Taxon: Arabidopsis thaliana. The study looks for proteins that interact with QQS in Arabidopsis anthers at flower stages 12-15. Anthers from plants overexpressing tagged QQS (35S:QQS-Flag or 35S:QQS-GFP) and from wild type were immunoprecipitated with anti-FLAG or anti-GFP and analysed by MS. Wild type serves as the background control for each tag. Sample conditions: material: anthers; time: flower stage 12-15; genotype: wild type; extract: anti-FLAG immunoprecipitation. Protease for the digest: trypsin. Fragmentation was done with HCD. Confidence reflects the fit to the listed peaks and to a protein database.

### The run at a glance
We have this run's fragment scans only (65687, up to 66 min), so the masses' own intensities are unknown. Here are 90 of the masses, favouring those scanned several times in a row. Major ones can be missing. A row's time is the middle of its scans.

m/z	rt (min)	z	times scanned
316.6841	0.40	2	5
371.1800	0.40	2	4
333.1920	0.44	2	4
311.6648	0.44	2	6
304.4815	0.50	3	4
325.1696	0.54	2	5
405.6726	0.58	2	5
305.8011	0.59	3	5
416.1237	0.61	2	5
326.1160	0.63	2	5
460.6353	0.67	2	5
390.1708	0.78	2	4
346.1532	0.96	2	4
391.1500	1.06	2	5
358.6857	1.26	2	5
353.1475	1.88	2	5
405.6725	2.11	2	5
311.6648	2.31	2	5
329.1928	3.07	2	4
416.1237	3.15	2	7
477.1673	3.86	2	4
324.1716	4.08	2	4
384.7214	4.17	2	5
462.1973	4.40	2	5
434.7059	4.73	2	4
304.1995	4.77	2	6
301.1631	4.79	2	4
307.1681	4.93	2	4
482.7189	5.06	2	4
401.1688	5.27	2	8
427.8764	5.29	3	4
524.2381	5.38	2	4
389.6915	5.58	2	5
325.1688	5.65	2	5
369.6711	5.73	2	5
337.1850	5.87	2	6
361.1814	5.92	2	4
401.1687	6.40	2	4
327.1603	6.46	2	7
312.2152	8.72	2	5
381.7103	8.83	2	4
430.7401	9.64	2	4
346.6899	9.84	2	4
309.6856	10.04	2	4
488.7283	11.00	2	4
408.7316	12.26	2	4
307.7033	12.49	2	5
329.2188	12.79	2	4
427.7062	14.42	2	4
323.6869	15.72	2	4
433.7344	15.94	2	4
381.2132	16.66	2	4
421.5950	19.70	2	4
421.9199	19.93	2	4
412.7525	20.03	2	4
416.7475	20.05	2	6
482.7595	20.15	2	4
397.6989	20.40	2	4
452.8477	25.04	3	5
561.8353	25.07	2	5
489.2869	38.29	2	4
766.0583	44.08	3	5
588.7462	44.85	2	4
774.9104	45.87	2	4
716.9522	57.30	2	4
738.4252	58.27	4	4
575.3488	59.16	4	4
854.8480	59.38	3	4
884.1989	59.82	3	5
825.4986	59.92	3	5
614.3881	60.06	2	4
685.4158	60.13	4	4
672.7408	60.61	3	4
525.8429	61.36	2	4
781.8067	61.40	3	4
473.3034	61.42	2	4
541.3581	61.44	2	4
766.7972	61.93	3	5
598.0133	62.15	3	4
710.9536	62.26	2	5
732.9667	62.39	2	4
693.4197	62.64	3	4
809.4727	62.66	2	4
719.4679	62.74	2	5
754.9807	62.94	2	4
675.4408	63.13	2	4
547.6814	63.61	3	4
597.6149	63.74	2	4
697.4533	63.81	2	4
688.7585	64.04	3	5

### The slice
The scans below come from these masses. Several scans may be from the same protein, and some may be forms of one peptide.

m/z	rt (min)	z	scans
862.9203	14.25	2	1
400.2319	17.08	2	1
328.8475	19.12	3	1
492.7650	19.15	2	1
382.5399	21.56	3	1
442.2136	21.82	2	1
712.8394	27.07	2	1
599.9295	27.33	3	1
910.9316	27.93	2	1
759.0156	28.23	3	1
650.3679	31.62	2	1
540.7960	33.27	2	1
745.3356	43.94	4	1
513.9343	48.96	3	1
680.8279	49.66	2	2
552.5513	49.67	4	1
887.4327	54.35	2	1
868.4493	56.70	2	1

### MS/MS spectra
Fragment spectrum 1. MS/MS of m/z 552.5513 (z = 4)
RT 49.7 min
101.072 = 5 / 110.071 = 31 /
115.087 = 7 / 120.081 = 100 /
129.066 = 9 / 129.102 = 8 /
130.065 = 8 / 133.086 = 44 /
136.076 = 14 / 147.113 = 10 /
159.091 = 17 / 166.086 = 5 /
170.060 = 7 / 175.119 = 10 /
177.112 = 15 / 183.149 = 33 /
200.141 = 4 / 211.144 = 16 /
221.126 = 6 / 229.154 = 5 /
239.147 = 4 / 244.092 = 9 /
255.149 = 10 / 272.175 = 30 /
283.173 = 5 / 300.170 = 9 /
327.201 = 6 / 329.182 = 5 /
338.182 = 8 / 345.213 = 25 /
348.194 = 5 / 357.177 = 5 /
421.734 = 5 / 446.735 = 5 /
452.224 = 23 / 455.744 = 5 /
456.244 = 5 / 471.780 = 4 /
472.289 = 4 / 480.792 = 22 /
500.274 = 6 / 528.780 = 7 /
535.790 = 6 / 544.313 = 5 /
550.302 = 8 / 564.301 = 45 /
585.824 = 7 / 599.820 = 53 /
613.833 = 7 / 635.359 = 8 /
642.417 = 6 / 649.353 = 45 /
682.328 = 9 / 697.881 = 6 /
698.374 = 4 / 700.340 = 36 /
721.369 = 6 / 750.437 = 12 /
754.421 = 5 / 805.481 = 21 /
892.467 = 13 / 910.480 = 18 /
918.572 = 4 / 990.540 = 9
Fragment assignments: 101.072 a2, 110.071 H immonium, 120.081 F immonium, 129.066 b2, 136.076 Y immonium, 175.119 y1, 183.149 internal PI-28, 211.144 internal PI, 244.092 b3, 329.182 a4, 338.182 y2, 357.177 b4, 446.735 y7-18(2+), 452.224 y3, 455.744 y7(2+), 456.244 b5, 564.301 b11(2+), 599.820 b12(2+), 649.353 b13(2+), 682.328 y5-18, 697.881 b14(2+), 700.340 y5, 721.369 b7, 754.421 b15(2+), 892.467 y7-18, 910.480 y7, 990.540 b10
Putative IDs:
1) AGDLVHQIGVHAVPIFTNYR 0.99

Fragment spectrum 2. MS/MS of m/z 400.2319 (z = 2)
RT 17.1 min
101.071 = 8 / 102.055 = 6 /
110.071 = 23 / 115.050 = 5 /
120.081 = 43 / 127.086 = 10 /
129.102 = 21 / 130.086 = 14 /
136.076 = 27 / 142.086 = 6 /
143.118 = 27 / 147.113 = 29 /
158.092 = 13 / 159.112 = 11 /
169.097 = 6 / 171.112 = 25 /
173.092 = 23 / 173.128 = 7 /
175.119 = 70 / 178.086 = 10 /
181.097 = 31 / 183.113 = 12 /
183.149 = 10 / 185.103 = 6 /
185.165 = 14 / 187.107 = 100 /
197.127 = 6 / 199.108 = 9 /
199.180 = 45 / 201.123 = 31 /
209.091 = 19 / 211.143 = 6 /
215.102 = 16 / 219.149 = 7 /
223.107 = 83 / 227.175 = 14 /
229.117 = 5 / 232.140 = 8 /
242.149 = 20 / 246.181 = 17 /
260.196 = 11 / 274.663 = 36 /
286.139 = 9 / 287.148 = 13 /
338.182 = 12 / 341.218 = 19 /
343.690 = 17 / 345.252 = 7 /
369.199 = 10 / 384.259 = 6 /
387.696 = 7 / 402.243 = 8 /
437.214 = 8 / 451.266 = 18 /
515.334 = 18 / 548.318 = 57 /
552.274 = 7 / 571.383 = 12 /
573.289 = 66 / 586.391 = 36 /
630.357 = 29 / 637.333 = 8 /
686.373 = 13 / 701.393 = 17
Fragment assignments: 110.071 H immonium, 120.081 F immonium, 158.092 y1-17, 175.119 y1, 199.180 a2, 227.175 b2, 232.140 y2, 287.148 y5(2+), 343.690 y6(2+), 369.199 y3, 573.289 y5, 686.373 y6
Putative IDs:
1) LLGFHGR 0.60
2) IIGFHGR 0.30
Mass alone cannot separate the I and L versions.

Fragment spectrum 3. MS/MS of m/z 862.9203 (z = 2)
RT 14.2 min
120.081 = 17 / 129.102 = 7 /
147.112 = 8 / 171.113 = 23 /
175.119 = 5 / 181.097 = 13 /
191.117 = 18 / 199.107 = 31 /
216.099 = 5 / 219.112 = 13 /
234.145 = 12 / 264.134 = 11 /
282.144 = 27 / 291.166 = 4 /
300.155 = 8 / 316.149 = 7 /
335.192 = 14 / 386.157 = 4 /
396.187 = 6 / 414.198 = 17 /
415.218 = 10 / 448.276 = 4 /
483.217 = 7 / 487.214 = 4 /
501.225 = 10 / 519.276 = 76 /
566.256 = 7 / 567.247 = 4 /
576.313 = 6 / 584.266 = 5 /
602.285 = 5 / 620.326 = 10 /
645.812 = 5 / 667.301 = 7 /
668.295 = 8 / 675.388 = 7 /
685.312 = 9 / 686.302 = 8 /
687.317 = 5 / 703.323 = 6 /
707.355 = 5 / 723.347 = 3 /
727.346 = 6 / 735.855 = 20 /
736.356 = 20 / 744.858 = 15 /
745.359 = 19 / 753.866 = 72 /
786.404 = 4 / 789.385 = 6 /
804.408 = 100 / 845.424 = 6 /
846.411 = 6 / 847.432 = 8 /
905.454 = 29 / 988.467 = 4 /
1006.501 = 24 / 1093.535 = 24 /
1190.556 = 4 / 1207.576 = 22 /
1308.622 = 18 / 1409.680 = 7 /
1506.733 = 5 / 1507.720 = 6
Fragment assignments: 120.081 F immonium, 129.102 y1-18, 147.112 y1, 171.113 internal PT-28, 181.097 internal PT-18, 191.117 a2, 199.107 internal PT, 216.099 internal TN, 219.112 b2, 234.145 y2, 282.144 internal PTT-18, 300.155 internal PTT, 335.192 y3, 414.198 internal PTTN, 501.225 internal PTTNS, 519.276 y5, 620.326 y6, 645.812 y13-18(2+), 707.355 y7, 744.858 y15-18(2+), 745.359 y15-17(2+), 753.866 y15(2+), 786.404 y8-18, 789.385 y16(2+), 804.408 y8, 905.454 y9, 1006.501 y10, 1093.535 y11, 1190.556 y12-17, 1207.576 y12, 1308.622 y13, 1409.680 y14, 1506.733 y15
Putative IDs:
1) FAPTTNSTTPSTPSTSK 0.99

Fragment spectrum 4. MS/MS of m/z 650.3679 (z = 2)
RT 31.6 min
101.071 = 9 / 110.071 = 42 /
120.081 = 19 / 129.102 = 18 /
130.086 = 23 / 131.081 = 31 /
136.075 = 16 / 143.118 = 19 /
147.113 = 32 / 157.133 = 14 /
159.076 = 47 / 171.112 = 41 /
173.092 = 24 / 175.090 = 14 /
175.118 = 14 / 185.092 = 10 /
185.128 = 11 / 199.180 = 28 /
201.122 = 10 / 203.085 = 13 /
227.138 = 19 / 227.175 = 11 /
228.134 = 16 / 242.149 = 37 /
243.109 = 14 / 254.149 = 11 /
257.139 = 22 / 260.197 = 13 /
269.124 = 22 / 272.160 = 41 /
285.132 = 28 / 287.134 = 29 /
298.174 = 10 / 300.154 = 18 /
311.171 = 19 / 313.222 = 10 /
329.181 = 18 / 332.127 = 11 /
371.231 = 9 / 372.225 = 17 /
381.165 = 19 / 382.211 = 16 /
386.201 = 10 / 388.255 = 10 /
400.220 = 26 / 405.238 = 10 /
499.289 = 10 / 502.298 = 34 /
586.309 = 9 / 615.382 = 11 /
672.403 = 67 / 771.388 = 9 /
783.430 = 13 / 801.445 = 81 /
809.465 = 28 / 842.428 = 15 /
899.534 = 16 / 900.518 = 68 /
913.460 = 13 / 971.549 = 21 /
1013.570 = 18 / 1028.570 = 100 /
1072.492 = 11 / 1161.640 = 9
Fragment assignments: 101.071 Q immonium, 129.102 y1-18, 130.086 y1-17, 131.081 a2, 143.118 internal IG-28, 147.113 y1, 157.133 internal AI-28, 159.076 b2, 171.112 internal IG, 185.128 internal AI, 228.134 internal IN, 242.149 internal QI, 243.109 internal NQ, 254.149 b3-18, 260.197 y2, 272.160 b3, 300.154 internal AVE, 311.171 b4-18, 329.181 b4, 371.231 y3-17, 372.225 a5, 382.211 b5-18, 388.255 y3, 400.220 b5, 499.289 b6, 502.298 y4, 615.382 y5, 672.403 y6, 783.430 y7-18, 801.445 y7, 900.518 y8, 971.549 y9, 1028.570 y10
Putative IDs:
1) SAIGAVEGINQIK 0.99

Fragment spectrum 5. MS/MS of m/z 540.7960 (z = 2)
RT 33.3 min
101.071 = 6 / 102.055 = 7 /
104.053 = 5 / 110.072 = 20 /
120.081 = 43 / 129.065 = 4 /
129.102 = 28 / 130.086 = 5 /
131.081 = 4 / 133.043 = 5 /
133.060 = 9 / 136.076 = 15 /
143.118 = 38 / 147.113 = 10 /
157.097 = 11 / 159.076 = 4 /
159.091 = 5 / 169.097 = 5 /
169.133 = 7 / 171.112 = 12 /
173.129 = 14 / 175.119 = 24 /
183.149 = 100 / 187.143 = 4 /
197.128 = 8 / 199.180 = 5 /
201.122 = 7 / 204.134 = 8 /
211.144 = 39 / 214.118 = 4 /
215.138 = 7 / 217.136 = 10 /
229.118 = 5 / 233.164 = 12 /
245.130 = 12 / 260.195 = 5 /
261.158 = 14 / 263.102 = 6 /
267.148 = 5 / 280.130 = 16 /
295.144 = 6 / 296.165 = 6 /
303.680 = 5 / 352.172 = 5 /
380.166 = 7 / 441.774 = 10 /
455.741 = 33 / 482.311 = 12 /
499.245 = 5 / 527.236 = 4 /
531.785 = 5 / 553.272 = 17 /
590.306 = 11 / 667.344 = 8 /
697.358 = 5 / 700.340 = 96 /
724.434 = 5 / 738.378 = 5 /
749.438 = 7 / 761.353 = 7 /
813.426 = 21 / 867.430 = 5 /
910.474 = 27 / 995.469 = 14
Compared with scan 1, the neutral mass is about 1126.60 Da lighter. The peaks in common include that scan's y1, y5, y7 and y7(2+).
Fragment assignments: 120.081 F immonium, 136.076 Y immonium, 143.118 a2, 171.112 b2, 175.119 y1, 455.741 y7(2+), 531.785 prec-18(2+), 553.272 y4, 700.340 y5, 813.426 y6, 910.474 y7
Putative IDs:
1) AVPIFTNYR 0.99

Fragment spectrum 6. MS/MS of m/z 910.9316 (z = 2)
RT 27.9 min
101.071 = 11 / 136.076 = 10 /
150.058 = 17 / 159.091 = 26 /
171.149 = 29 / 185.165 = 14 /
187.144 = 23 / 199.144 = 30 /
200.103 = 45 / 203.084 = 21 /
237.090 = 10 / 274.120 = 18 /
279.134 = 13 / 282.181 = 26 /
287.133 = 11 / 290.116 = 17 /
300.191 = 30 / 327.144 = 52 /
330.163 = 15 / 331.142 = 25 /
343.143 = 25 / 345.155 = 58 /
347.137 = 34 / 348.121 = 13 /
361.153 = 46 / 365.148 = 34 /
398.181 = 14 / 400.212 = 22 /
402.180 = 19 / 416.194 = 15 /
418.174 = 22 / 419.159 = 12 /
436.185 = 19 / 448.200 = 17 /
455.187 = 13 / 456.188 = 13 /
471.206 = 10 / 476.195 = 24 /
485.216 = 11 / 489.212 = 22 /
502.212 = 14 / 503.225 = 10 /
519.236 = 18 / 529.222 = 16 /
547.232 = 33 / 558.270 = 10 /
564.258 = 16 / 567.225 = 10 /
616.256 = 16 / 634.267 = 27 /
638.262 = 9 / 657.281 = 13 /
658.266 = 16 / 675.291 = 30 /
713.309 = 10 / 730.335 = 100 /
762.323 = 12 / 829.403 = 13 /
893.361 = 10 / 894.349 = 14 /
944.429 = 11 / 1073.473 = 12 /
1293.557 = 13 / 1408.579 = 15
Fragment assignments: 101.071 Q immonium, 136.076 Y immonium, 171.149 a2, 199.144 b2, 282.181 b3-18, 300.191 b3, 330.163 internal TID, 455.187 internal PQND, 616.256 y5-17, 713.309 y6-17, 730.335 y6, 829.403 y7, 944.429 y8, 1073.473 y9, 1293.557 y11, 1408.579 y12
Putative IDs:
1) VVTIDGYEDVPQNDEK 0.99

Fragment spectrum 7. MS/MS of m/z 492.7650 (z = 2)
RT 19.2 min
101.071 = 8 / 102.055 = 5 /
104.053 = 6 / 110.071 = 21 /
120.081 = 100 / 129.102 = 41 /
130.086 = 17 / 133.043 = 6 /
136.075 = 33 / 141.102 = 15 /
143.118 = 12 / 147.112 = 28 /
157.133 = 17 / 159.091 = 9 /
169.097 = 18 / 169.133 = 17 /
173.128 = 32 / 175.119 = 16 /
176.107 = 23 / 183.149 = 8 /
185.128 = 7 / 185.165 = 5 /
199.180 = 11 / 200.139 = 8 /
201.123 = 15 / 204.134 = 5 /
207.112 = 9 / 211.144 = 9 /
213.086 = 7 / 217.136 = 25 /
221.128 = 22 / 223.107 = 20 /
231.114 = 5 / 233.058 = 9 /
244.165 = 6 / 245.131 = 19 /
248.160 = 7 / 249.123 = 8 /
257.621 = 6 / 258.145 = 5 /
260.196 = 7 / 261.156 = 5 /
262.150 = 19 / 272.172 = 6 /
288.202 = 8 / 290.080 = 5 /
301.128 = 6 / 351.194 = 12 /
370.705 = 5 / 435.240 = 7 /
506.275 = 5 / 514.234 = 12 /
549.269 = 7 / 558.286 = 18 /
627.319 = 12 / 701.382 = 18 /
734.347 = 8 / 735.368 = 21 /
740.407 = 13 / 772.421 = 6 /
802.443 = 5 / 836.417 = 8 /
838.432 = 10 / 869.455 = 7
Fragment assignments: 104.053 M immonium, 110.071 H immonium, 175.119 y1, 217.136 a2, 245.131 b2, 257.621 y4(2+), 262.150 y2, 370.705 y6(2+), 514.234 y4, 627.319 y5, 740.407 y6
Putative IDs:
1) LMLLHDSR 0.90

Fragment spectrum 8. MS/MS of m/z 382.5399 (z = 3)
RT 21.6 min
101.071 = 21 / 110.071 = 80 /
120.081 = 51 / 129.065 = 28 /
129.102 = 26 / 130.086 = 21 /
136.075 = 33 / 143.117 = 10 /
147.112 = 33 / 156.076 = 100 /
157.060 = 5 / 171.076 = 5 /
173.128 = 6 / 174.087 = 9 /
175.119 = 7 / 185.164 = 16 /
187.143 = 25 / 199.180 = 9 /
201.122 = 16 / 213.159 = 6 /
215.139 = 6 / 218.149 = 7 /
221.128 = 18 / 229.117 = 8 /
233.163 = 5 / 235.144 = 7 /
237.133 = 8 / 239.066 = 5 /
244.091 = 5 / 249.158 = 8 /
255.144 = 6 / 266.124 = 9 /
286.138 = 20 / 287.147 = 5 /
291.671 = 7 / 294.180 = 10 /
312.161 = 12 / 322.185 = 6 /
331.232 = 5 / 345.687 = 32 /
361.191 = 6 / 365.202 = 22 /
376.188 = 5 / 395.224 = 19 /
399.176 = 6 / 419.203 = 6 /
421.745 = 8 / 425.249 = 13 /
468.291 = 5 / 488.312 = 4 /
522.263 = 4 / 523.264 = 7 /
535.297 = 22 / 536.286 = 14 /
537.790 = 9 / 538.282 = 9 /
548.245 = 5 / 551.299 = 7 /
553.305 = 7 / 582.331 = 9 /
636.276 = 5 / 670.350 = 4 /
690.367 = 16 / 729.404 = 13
Fragment assignments: 101.071 a2, 110.071 H immonium, 129.065 b2, 156.076 y1, 237.133 y2-18, 244.091 b3, 255.144 y2, 286.138 internal GDL, 312.161 y3, 345.687 y6(2+), 395.224 y7(2+), 425.249 y4, 536.286 y5-17, 537.790 y10(2+), 553.305 y5, 690.367 y6
Putative IDs:
1) AGDLVHQIGVH 0.99

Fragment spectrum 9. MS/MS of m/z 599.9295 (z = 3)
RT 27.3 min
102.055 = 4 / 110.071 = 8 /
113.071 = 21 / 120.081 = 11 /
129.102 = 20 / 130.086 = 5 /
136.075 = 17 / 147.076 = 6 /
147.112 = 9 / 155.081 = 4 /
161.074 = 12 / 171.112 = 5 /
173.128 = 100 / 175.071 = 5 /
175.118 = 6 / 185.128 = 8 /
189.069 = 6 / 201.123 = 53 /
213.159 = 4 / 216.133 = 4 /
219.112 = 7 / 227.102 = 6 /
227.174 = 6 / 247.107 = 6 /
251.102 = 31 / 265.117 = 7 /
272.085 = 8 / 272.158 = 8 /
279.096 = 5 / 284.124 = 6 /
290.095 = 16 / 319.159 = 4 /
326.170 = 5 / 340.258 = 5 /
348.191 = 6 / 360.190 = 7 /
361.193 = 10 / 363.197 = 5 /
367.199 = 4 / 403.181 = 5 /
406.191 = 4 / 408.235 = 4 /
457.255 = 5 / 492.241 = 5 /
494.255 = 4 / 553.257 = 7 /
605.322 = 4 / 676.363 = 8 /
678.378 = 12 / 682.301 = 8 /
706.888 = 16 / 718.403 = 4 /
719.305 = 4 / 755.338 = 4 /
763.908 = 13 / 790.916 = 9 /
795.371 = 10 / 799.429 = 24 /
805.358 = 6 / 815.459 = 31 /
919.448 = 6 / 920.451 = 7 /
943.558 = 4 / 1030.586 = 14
Fragment assignments: 102.055 E immonium, 110.071 H immonium, 120.081 F immonium, 129.102 y1-18, 130.086 y1-17, 136.075 Y immonium, 147.076 y2-17(2+), 147.112 y1, 161.074 a2, 189.069 b2, 367.199 y3, 805.358 y14(2+)
Putative IDs:
1) GMTAGEHFELNEDGYK 0.55

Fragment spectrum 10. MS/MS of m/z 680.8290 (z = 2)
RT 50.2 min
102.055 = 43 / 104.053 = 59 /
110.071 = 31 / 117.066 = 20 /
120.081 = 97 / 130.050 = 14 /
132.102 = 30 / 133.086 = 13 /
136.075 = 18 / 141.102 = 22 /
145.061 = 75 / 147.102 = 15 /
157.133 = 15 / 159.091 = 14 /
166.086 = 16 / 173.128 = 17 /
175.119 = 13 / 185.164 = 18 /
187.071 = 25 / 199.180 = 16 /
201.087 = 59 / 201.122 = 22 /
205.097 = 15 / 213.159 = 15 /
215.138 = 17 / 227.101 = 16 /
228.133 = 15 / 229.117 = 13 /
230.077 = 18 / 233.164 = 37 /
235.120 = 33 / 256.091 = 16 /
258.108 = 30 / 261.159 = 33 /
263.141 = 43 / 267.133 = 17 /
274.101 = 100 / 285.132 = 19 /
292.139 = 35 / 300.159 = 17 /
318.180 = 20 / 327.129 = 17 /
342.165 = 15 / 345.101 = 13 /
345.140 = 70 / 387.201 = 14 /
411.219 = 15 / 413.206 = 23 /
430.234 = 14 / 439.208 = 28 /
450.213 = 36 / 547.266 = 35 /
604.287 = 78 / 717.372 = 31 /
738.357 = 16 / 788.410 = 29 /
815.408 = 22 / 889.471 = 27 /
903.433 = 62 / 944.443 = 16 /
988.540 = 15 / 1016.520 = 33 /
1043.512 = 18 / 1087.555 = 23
Fragment assignments: 102.055 E immonium, 110.071 H immonium, 117.066 a2, 120.081 F immonium, 145.061 b2, 166.086 y1, 187.071 internal GE, 201.087 internal EA, 201.122 internal LD-28, 229.117 internal LD, 235.120 internal PH, 256.091 b3-18, 258.108 internal GEA, 274.101 b3, 285.132 internal HF, 292.139 internal GPH, 327.129 b4-18, 345.140 b4, 439.208 internal GPHF, 450.213 y3, 547.266 y4, 604.287 y5, 717.372 y6, 788.410 y7, 903.433 y8, 1016.520 y9, 1087.555 y10
Putative IDs:
1) SGEALDAIGPHFF 0.99

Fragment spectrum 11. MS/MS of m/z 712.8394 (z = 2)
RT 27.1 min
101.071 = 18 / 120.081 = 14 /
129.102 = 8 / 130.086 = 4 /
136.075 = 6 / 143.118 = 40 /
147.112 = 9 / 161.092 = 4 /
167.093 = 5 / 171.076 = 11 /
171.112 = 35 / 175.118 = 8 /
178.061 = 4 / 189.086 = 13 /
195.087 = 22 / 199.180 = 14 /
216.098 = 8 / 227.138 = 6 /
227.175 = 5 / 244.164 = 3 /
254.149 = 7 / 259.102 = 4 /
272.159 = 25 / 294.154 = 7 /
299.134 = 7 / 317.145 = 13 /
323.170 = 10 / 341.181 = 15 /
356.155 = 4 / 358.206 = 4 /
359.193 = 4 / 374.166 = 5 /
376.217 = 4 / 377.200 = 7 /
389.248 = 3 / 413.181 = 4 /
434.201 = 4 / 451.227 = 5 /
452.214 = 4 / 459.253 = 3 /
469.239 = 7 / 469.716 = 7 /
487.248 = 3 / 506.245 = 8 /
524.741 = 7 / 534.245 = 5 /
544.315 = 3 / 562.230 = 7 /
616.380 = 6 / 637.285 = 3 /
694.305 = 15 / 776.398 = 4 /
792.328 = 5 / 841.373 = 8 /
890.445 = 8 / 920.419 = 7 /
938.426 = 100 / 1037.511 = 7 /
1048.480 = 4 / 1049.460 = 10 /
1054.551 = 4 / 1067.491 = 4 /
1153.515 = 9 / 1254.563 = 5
Fragment assignments: 101.071 Q immonium, 120.081 F immonium, 129.102 y1-18, 130.086 y1-17, 143.118 a2, 147.112 y1, 161.092 internal TS-28, 171.076 internal TS-18, 171.112 b2, 189.086 internal TS, 216.098 internal SQ, 244.164 a3, 254.149 b3-18, 272.159 b3, 299.134 internal TSQ-18, 317.145 internal TSQ, 341.181 b4-18, 359.193 b4, 377.200 y3, 459.253 a5, 469.239 b5-18, 469.716 y8(2+), 487.248 b5, 506.245 y4, 524.741 y9-18(2+), 562.230 internal PFGME, 637.285 y5, 694.305 y6, 841.373 y7, 920.419 y8-18, 938.426 y8, 1048.480 b10, 1049.460 y9-17, 1153.515 y10, 1254.563 y11
Putative IDs:
1) GITSQPFGMETEK 0.99

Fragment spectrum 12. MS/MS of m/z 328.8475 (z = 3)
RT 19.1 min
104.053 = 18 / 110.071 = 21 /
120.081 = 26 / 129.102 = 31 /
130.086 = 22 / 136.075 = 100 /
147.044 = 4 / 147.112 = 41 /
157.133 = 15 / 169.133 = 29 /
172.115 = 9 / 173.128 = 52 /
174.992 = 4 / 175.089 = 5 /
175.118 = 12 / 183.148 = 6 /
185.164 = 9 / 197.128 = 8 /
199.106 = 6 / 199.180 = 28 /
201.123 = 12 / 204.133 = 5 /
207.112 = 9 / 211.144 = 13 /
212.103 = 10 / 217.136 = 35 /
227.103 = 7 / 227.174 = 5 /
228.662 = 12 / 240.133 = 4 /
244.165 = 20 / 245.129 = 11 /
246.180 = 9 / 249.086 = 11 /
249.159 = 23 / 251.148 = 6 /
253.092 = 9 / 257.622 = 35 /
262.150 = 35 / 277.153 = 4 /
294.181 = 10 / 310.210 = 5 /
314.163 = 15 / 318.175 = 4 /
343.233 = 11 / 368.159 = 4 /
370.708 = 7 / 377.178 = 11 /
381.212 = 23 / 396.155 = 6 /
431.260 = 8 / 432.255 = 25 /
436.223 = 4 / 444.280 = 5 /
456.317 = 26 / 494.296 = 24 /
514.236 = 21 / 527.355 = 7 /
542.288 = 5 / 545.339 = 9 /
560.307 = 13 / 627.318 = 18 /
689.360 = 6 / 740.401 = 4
Same neutral mass as scan 7, in a different charge state and at about the same time. The peaks in common include that scan's b2, y1, y2, y4, y4(2+), y5, y6 and y6(2+).
Fragment assignments: 104.053 M immonium, 110.071 H immonium, 175.118 y1, 217.136 a2, 245.129 b2, 257.622 y4(2+), 262.150 y2, 314.163 y5(2+), 370.708 y6(2+), 377.178 y3, 436.223 y7(2+), 514.236 y4, 627.318 y5, 740.401 y6
Putative IDs:
1) LMLLHDSR 0.99

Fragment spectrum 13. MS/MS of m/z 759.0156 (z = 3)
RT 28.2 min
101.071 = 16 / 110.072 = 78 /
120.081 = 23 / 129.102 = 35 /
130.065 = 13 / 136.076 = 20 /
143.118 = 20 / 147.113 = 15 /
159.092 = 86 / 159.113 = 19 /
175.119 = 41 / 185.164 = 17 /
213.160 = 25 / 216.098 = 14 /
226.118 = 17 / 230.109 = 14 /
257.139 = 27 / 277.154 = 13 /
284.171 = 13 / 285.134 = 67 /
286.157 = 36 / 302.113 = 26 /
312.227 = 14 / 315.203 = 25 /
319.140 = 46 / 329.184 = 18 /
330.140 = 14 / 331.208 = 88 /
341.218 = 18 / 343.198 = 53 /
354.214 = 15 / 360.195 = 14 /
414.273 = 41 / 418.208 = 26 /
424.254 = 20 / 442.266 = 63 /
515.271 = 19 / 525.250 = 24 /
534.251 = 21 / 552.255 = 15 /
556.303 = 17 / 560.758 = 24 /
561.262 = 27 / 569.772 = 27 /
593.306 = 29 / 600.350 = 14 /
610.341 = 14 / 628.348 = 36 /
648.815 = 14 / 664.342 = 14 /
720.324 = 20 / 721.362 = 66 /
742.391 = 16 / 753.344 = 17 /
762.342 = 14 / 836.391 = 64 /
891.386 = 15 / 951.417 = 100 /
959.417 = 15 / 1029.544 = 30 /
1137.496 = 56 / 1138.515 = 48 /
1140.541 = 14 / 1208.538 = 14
Fragment assignments: 101.071 Q immonium, 110.072 H immonium, 120.081 F immonium, 159.092 W immonium, 175.119 y1, 216.098 internal GSA, 226.118 internal PQ, 257.139 a2, 285.134 b2, 302.113 internal WD, 331.208 y3, 354.214 internal KPQ, 525.250 b11-18(2+), 534.251 b11(2+), 561.262 b12-17(2+), 569.772 b12(2+), 593.306 y5, 664.342 y6, 720.324 b14(2+), 721.362 y7, 753.344 prec-17(3+), 836.391 y8, 951.417 y9, 1137.496 y10, 1208.538 y11
Putative IDs:
1) HFKPQGGNGGSAWDDGAFDGVR 0.99

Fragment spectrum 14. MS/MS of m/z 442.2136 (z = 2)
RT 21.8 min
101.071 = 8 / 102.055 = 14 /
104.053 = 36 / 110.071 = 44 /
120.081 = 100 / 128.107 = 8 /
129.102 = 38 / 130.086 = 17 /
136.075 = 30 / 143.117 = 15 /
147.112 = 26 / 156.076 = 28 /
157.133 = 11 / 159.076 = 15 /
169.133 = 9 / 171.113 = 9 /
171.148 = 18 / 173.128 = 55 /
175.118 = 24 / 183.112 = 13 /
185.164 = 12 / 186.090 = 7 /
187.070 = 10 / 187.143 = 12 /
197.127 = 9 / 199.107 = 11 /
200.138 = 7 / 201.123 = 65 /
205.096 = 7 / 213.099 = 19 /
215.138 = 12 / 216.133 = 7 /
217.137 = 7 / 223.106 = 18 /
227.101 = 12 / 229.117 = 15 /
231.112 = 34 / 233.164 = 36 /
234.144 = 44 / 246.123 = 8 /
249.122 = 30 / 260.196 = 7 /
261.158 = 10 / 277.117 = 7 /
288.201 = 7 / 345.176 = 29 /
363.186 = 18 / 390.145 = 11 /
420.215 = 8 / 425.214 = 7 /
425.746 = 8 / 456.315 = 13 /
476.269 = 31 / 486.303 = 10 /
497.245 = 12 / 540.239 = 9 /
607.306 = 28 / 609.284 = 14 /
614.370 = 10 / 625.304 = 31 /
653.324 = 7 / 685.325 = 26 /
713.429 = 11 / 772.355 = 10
Fragment assignments: 102.055 a1, 104.053 M immonium, 120.081 F immonium, 129.102 y1-18, 130.086 y1-17, 147.112 y1, 216.133 y2-18, 234.144 y2, 249.122 a2, 277.117 b2, 345.176 y3-18, 363.186 y3, 390.145 b3-18, 476.269 y4, 607.306 y5
Putative IDs:
1) EFMLESK 0.99

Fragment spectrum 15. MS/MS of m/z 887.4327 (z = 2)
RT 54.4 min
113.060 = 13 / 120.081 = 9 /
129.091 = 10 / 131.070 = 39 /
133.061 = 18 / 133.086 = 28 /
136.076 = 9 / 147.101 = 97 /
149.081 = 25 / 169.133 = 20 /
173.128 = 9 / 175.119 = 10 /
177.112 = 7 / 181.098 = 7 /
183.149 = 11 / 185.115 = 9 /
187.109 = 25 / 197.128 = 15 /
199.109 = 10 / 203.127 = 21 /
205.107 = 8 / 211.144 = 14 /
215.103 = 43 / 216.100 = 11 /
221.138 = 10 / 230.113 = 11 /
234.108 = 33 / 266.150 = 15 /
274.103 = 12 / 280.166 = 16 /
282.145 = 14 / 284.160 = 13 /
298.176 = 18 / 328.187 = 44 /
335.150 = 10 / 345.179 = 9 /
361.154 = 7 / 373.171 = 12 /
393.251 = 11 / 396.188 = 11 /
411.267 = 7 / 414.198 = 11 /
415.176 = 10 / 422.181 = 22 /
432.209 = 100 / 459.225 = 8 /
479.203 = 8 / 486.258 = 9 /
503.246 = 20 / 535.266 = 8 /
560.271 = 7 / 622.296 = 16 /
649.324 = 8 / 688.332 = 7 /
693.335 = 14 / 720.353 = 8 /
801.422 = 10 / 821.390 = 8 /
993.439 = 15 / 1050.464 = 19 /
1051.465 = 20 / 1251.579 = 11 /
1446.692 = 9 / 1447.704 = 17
Fragment assignments: 120.081 F immonium, 133.061 y1, 136.076 Y immonium, 216.100 y2-18, 234.108 y2, 274.103 b3, 328.187 internal DVL, 345.179 a4, 373.171 b4, 414.198 y4-18, 415.176 y4-17, 432.209 y4, 486.258 b5, 503.246 y5, 649.324 b6, 720.353 b7
Putative IDs:
1) ASDVLYALGAYFAPTTN 0.90

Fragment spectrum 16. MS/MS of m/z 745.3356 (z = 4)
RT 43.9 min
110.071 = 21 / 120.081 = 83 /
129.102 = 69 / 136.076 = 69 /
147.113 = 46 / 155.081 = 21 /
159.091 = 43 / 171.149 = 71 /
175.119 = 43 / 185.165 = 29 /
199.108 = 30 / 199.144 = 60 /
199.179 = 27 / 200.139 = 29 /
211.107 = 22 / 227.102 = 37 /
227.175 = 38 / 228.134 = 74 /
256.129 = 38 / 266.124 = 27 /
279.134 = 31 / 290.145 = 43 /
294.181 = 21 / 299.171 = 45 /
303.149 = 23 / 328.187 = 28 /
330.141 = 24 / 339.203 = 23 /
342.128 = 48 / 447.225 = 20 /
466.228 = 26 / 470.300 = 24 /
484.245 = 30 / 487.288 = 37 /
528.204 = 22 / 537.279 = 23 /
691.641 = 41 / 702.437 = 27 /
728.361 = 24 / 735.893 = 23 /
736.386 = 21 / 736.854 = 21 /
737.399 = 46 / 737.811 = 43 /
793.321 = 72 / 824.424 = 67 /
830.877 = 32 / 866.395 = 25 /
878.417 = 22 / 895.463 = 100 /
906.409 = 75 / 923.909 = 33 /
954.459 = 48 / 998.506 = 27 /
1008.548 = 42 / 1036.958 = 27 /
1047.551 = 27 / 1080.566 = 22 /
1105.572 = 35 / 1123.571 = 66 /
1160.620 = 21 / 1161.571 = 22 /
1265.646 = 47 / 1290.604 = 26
Fragment assignments: 110.071 H immonium, 120.081 F immonium, 129.102 y1-18, 136.076 Y immonium, 147.113 y1, 159.091 W immonium, 266.124 b3, 294.181 y2, 342.128 internal PED, 691.641 y18(3+), 728.361 y6, 793.321 b7, 830.877 y14(2+), 866.395 y15(2+), 878.417 a8, 906.409 b8, 923.909 y16(2+), 954.459 y8, 1036.958 y18(2+)
Putative IDs:
1) AGHPEWDLPEDAGEYNDKPEETGFFK 0.90

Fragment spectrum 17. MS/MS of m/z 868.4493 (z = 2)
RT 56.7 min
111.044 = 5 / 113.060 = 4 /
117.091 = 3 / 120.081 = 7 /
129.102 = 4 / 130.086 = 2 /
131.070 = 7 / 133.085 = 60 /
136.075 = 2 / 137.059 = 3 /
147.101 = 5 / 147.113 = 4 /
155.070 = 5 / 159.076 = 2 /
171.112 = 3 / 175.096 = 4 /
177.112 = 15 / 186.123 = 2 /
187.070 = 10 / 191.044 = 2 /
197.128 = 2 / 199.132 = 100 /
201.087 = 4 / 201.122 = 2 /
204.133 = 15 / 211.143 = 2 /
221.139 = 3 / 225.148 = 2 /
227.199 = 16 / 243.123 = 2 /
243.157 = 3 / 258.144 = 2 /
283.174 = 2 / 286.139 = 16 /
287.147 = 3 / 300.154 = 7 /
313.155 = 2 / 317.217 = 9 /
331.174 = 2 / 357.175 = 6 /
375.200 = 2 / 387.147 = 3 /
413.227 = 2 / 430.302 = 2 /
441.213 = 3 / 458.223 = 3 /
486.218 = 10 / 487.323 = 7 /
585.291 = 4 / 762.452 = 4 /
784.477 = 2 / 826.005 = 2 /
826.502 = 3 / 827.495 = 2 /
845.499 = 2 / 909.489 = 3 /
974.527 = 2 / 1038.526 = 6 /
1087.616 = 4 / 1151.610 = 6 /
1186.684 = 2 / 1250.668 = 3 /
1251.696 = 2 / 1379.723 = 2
Fragment assignments: 120.081 F immonium, 129.102 y1-18, 130.086 y1-17, 147.113 y1, 159.076 a2, 186.123 y2-18, 187.070 b2, 204.133 y2, 258.144 a3, 286.139 b3, 300.154 internal VAE, 317.217 y3, 357.175 b4, 430.302 y4, 458.223 a5, 486.218 b5, 487.323 y5, 585.291 b6, 762.452 y7, 909.489 y8, 974.527 y9-64, 1038.526 y9, 1087.616 y10-64, 1151.610 y10, 1186.684 y11-64, 1250.668 y11, 1379.723 y12
Putative IDs:
1) DAVAEVLEM(ox)FQGLLGK 0.99

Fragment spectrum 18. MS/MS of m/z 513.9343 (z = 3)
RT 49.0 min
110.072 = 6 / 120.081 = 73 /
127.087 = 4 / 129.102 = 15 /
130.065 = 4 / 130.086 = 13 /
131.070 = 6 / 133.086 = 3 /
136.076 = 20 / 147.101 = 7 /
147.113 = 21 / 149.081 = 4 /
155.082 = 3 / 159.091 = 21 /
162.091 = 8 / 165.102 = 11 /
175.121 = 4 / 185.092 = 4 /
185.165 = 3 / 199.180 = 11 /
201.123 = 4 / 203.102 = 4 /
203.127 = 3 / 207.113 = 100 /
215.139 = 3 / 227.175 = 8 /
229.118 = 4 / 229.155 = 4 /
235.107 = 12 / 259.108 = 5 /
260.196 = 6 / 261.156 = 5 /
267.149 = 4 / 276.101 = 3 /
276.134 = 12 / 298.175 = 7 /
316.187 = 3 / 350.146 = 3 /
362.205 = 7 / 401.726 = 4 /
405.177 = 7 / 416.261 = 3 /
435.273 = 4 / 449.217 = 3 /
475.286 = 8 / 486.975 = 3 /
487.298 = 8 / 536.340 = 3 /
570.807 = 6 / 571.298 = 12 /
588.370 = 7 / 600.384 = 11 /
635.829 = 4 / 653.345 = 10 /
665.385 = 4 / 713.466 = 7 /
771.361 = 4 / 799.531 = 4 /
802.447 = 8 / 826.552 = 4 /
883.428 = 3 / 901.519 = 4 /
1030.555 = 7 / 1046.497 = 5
Fragment assignments: 110.072 H immonium, 120.081 F immonium, 129.102 y1-18, 130.086 y1-17, 136.076 Y immonium, 147.113 y1, 201.123 internal EV-28, 207.113 a2, 229.118 internal EV, 235.107 b2, 260.196 y2, 276.134 internal FQ, 401.726 y6(2+), 405.177 internal FQE, 536.340 y4, 570.807 y9-18(2+), 571.298 y9-17(2+), 653.345 y10(2+), 665.385 y5, 802.447 y6, 901.519 y7, 1030.555 y8
Putative IDs:
1) SFFQEVHELYIK 0.99

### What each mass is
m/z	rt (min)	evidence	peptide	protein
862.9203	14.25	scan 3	FAPTTNSTTPSTPSTSK	F-ATMBP
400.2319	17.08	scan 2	LLGFHGR (I or L uncertain)	F-ATMBP (or a close relative)
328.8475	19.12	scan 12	LMLLHDSR	hypothetical protein (A0A654ESB3)
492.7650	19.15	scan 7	LMLLHDSR	hypothetical protein (A0A654ESB3)
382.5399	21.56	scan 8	AGDLVHQIGVH	F-ATMBP (or a close relative)
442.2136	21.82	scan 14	EFMLESK	F-ATMBP (or a close relative)
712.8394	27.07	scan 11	GITSQPFGMETEK	F-ATMBP
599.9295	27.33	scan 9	GMTAGEHFELNEDGYK (uncertain)	F-ATMBP, if the peptide is right
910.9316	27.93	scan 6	VVTIDGYEDVPQNDEK	RD21C
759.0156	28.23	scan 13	HFKPQGGNGGSAWDDGAFDGVR	F-ATMBP (or a close relative)
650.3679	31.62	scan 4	SAIGAVEGINQIK	RD21C
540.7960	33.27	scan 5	AVPIFTNYR	F-ATMBP (or a close relative)
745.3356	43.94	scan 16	AGHPEWDLPEDAGEYNDKPEETGFFK	BAM5
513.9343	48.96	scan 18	SFFQEVHELYIK	hypothetical protein (A0A654ESB3)
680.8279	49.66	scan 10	SGEALDAIGPHFF	F-ATMBP (or a close relative)
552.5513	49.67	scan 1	AGDLVHQIGVHAVPIFTNYR	F-ATMBP (or a close relative)
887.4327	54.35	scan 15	ASDVLYALGAYFAPTTN	F-ATMBP (or a close relative)
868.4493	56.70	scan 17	DAVAEVLEM(ox)FQGLLGK	EML

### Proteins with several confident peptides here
- Scans 1, 2, 3, 5, 8, 10, 11, 13, 14 and 15: 10 peptides of Myrosinase-binding protein 2 (F-ATMBP, Q9SAV1). These scans cover residues 120-126, 131-150, 158-179, 433-445, 464-491 and 620-639 of its 642 residues. 8 of the peptides could also come from a close relative. Scan 9 may belong here too.
- Scans 4 and 6: 2 peptides of Probable cysteine protease RD21C (RD21C, Q9LT78). These scans cover residues 157-169 and 235-250 of its 452 residues.
- Scans 7, 12 and 18: 2 peptides of hypothetical protein (AN1_LOCUS7097, A0A654ESB3). These scans cover residues 100-107 and 114-125 of its 155 residues.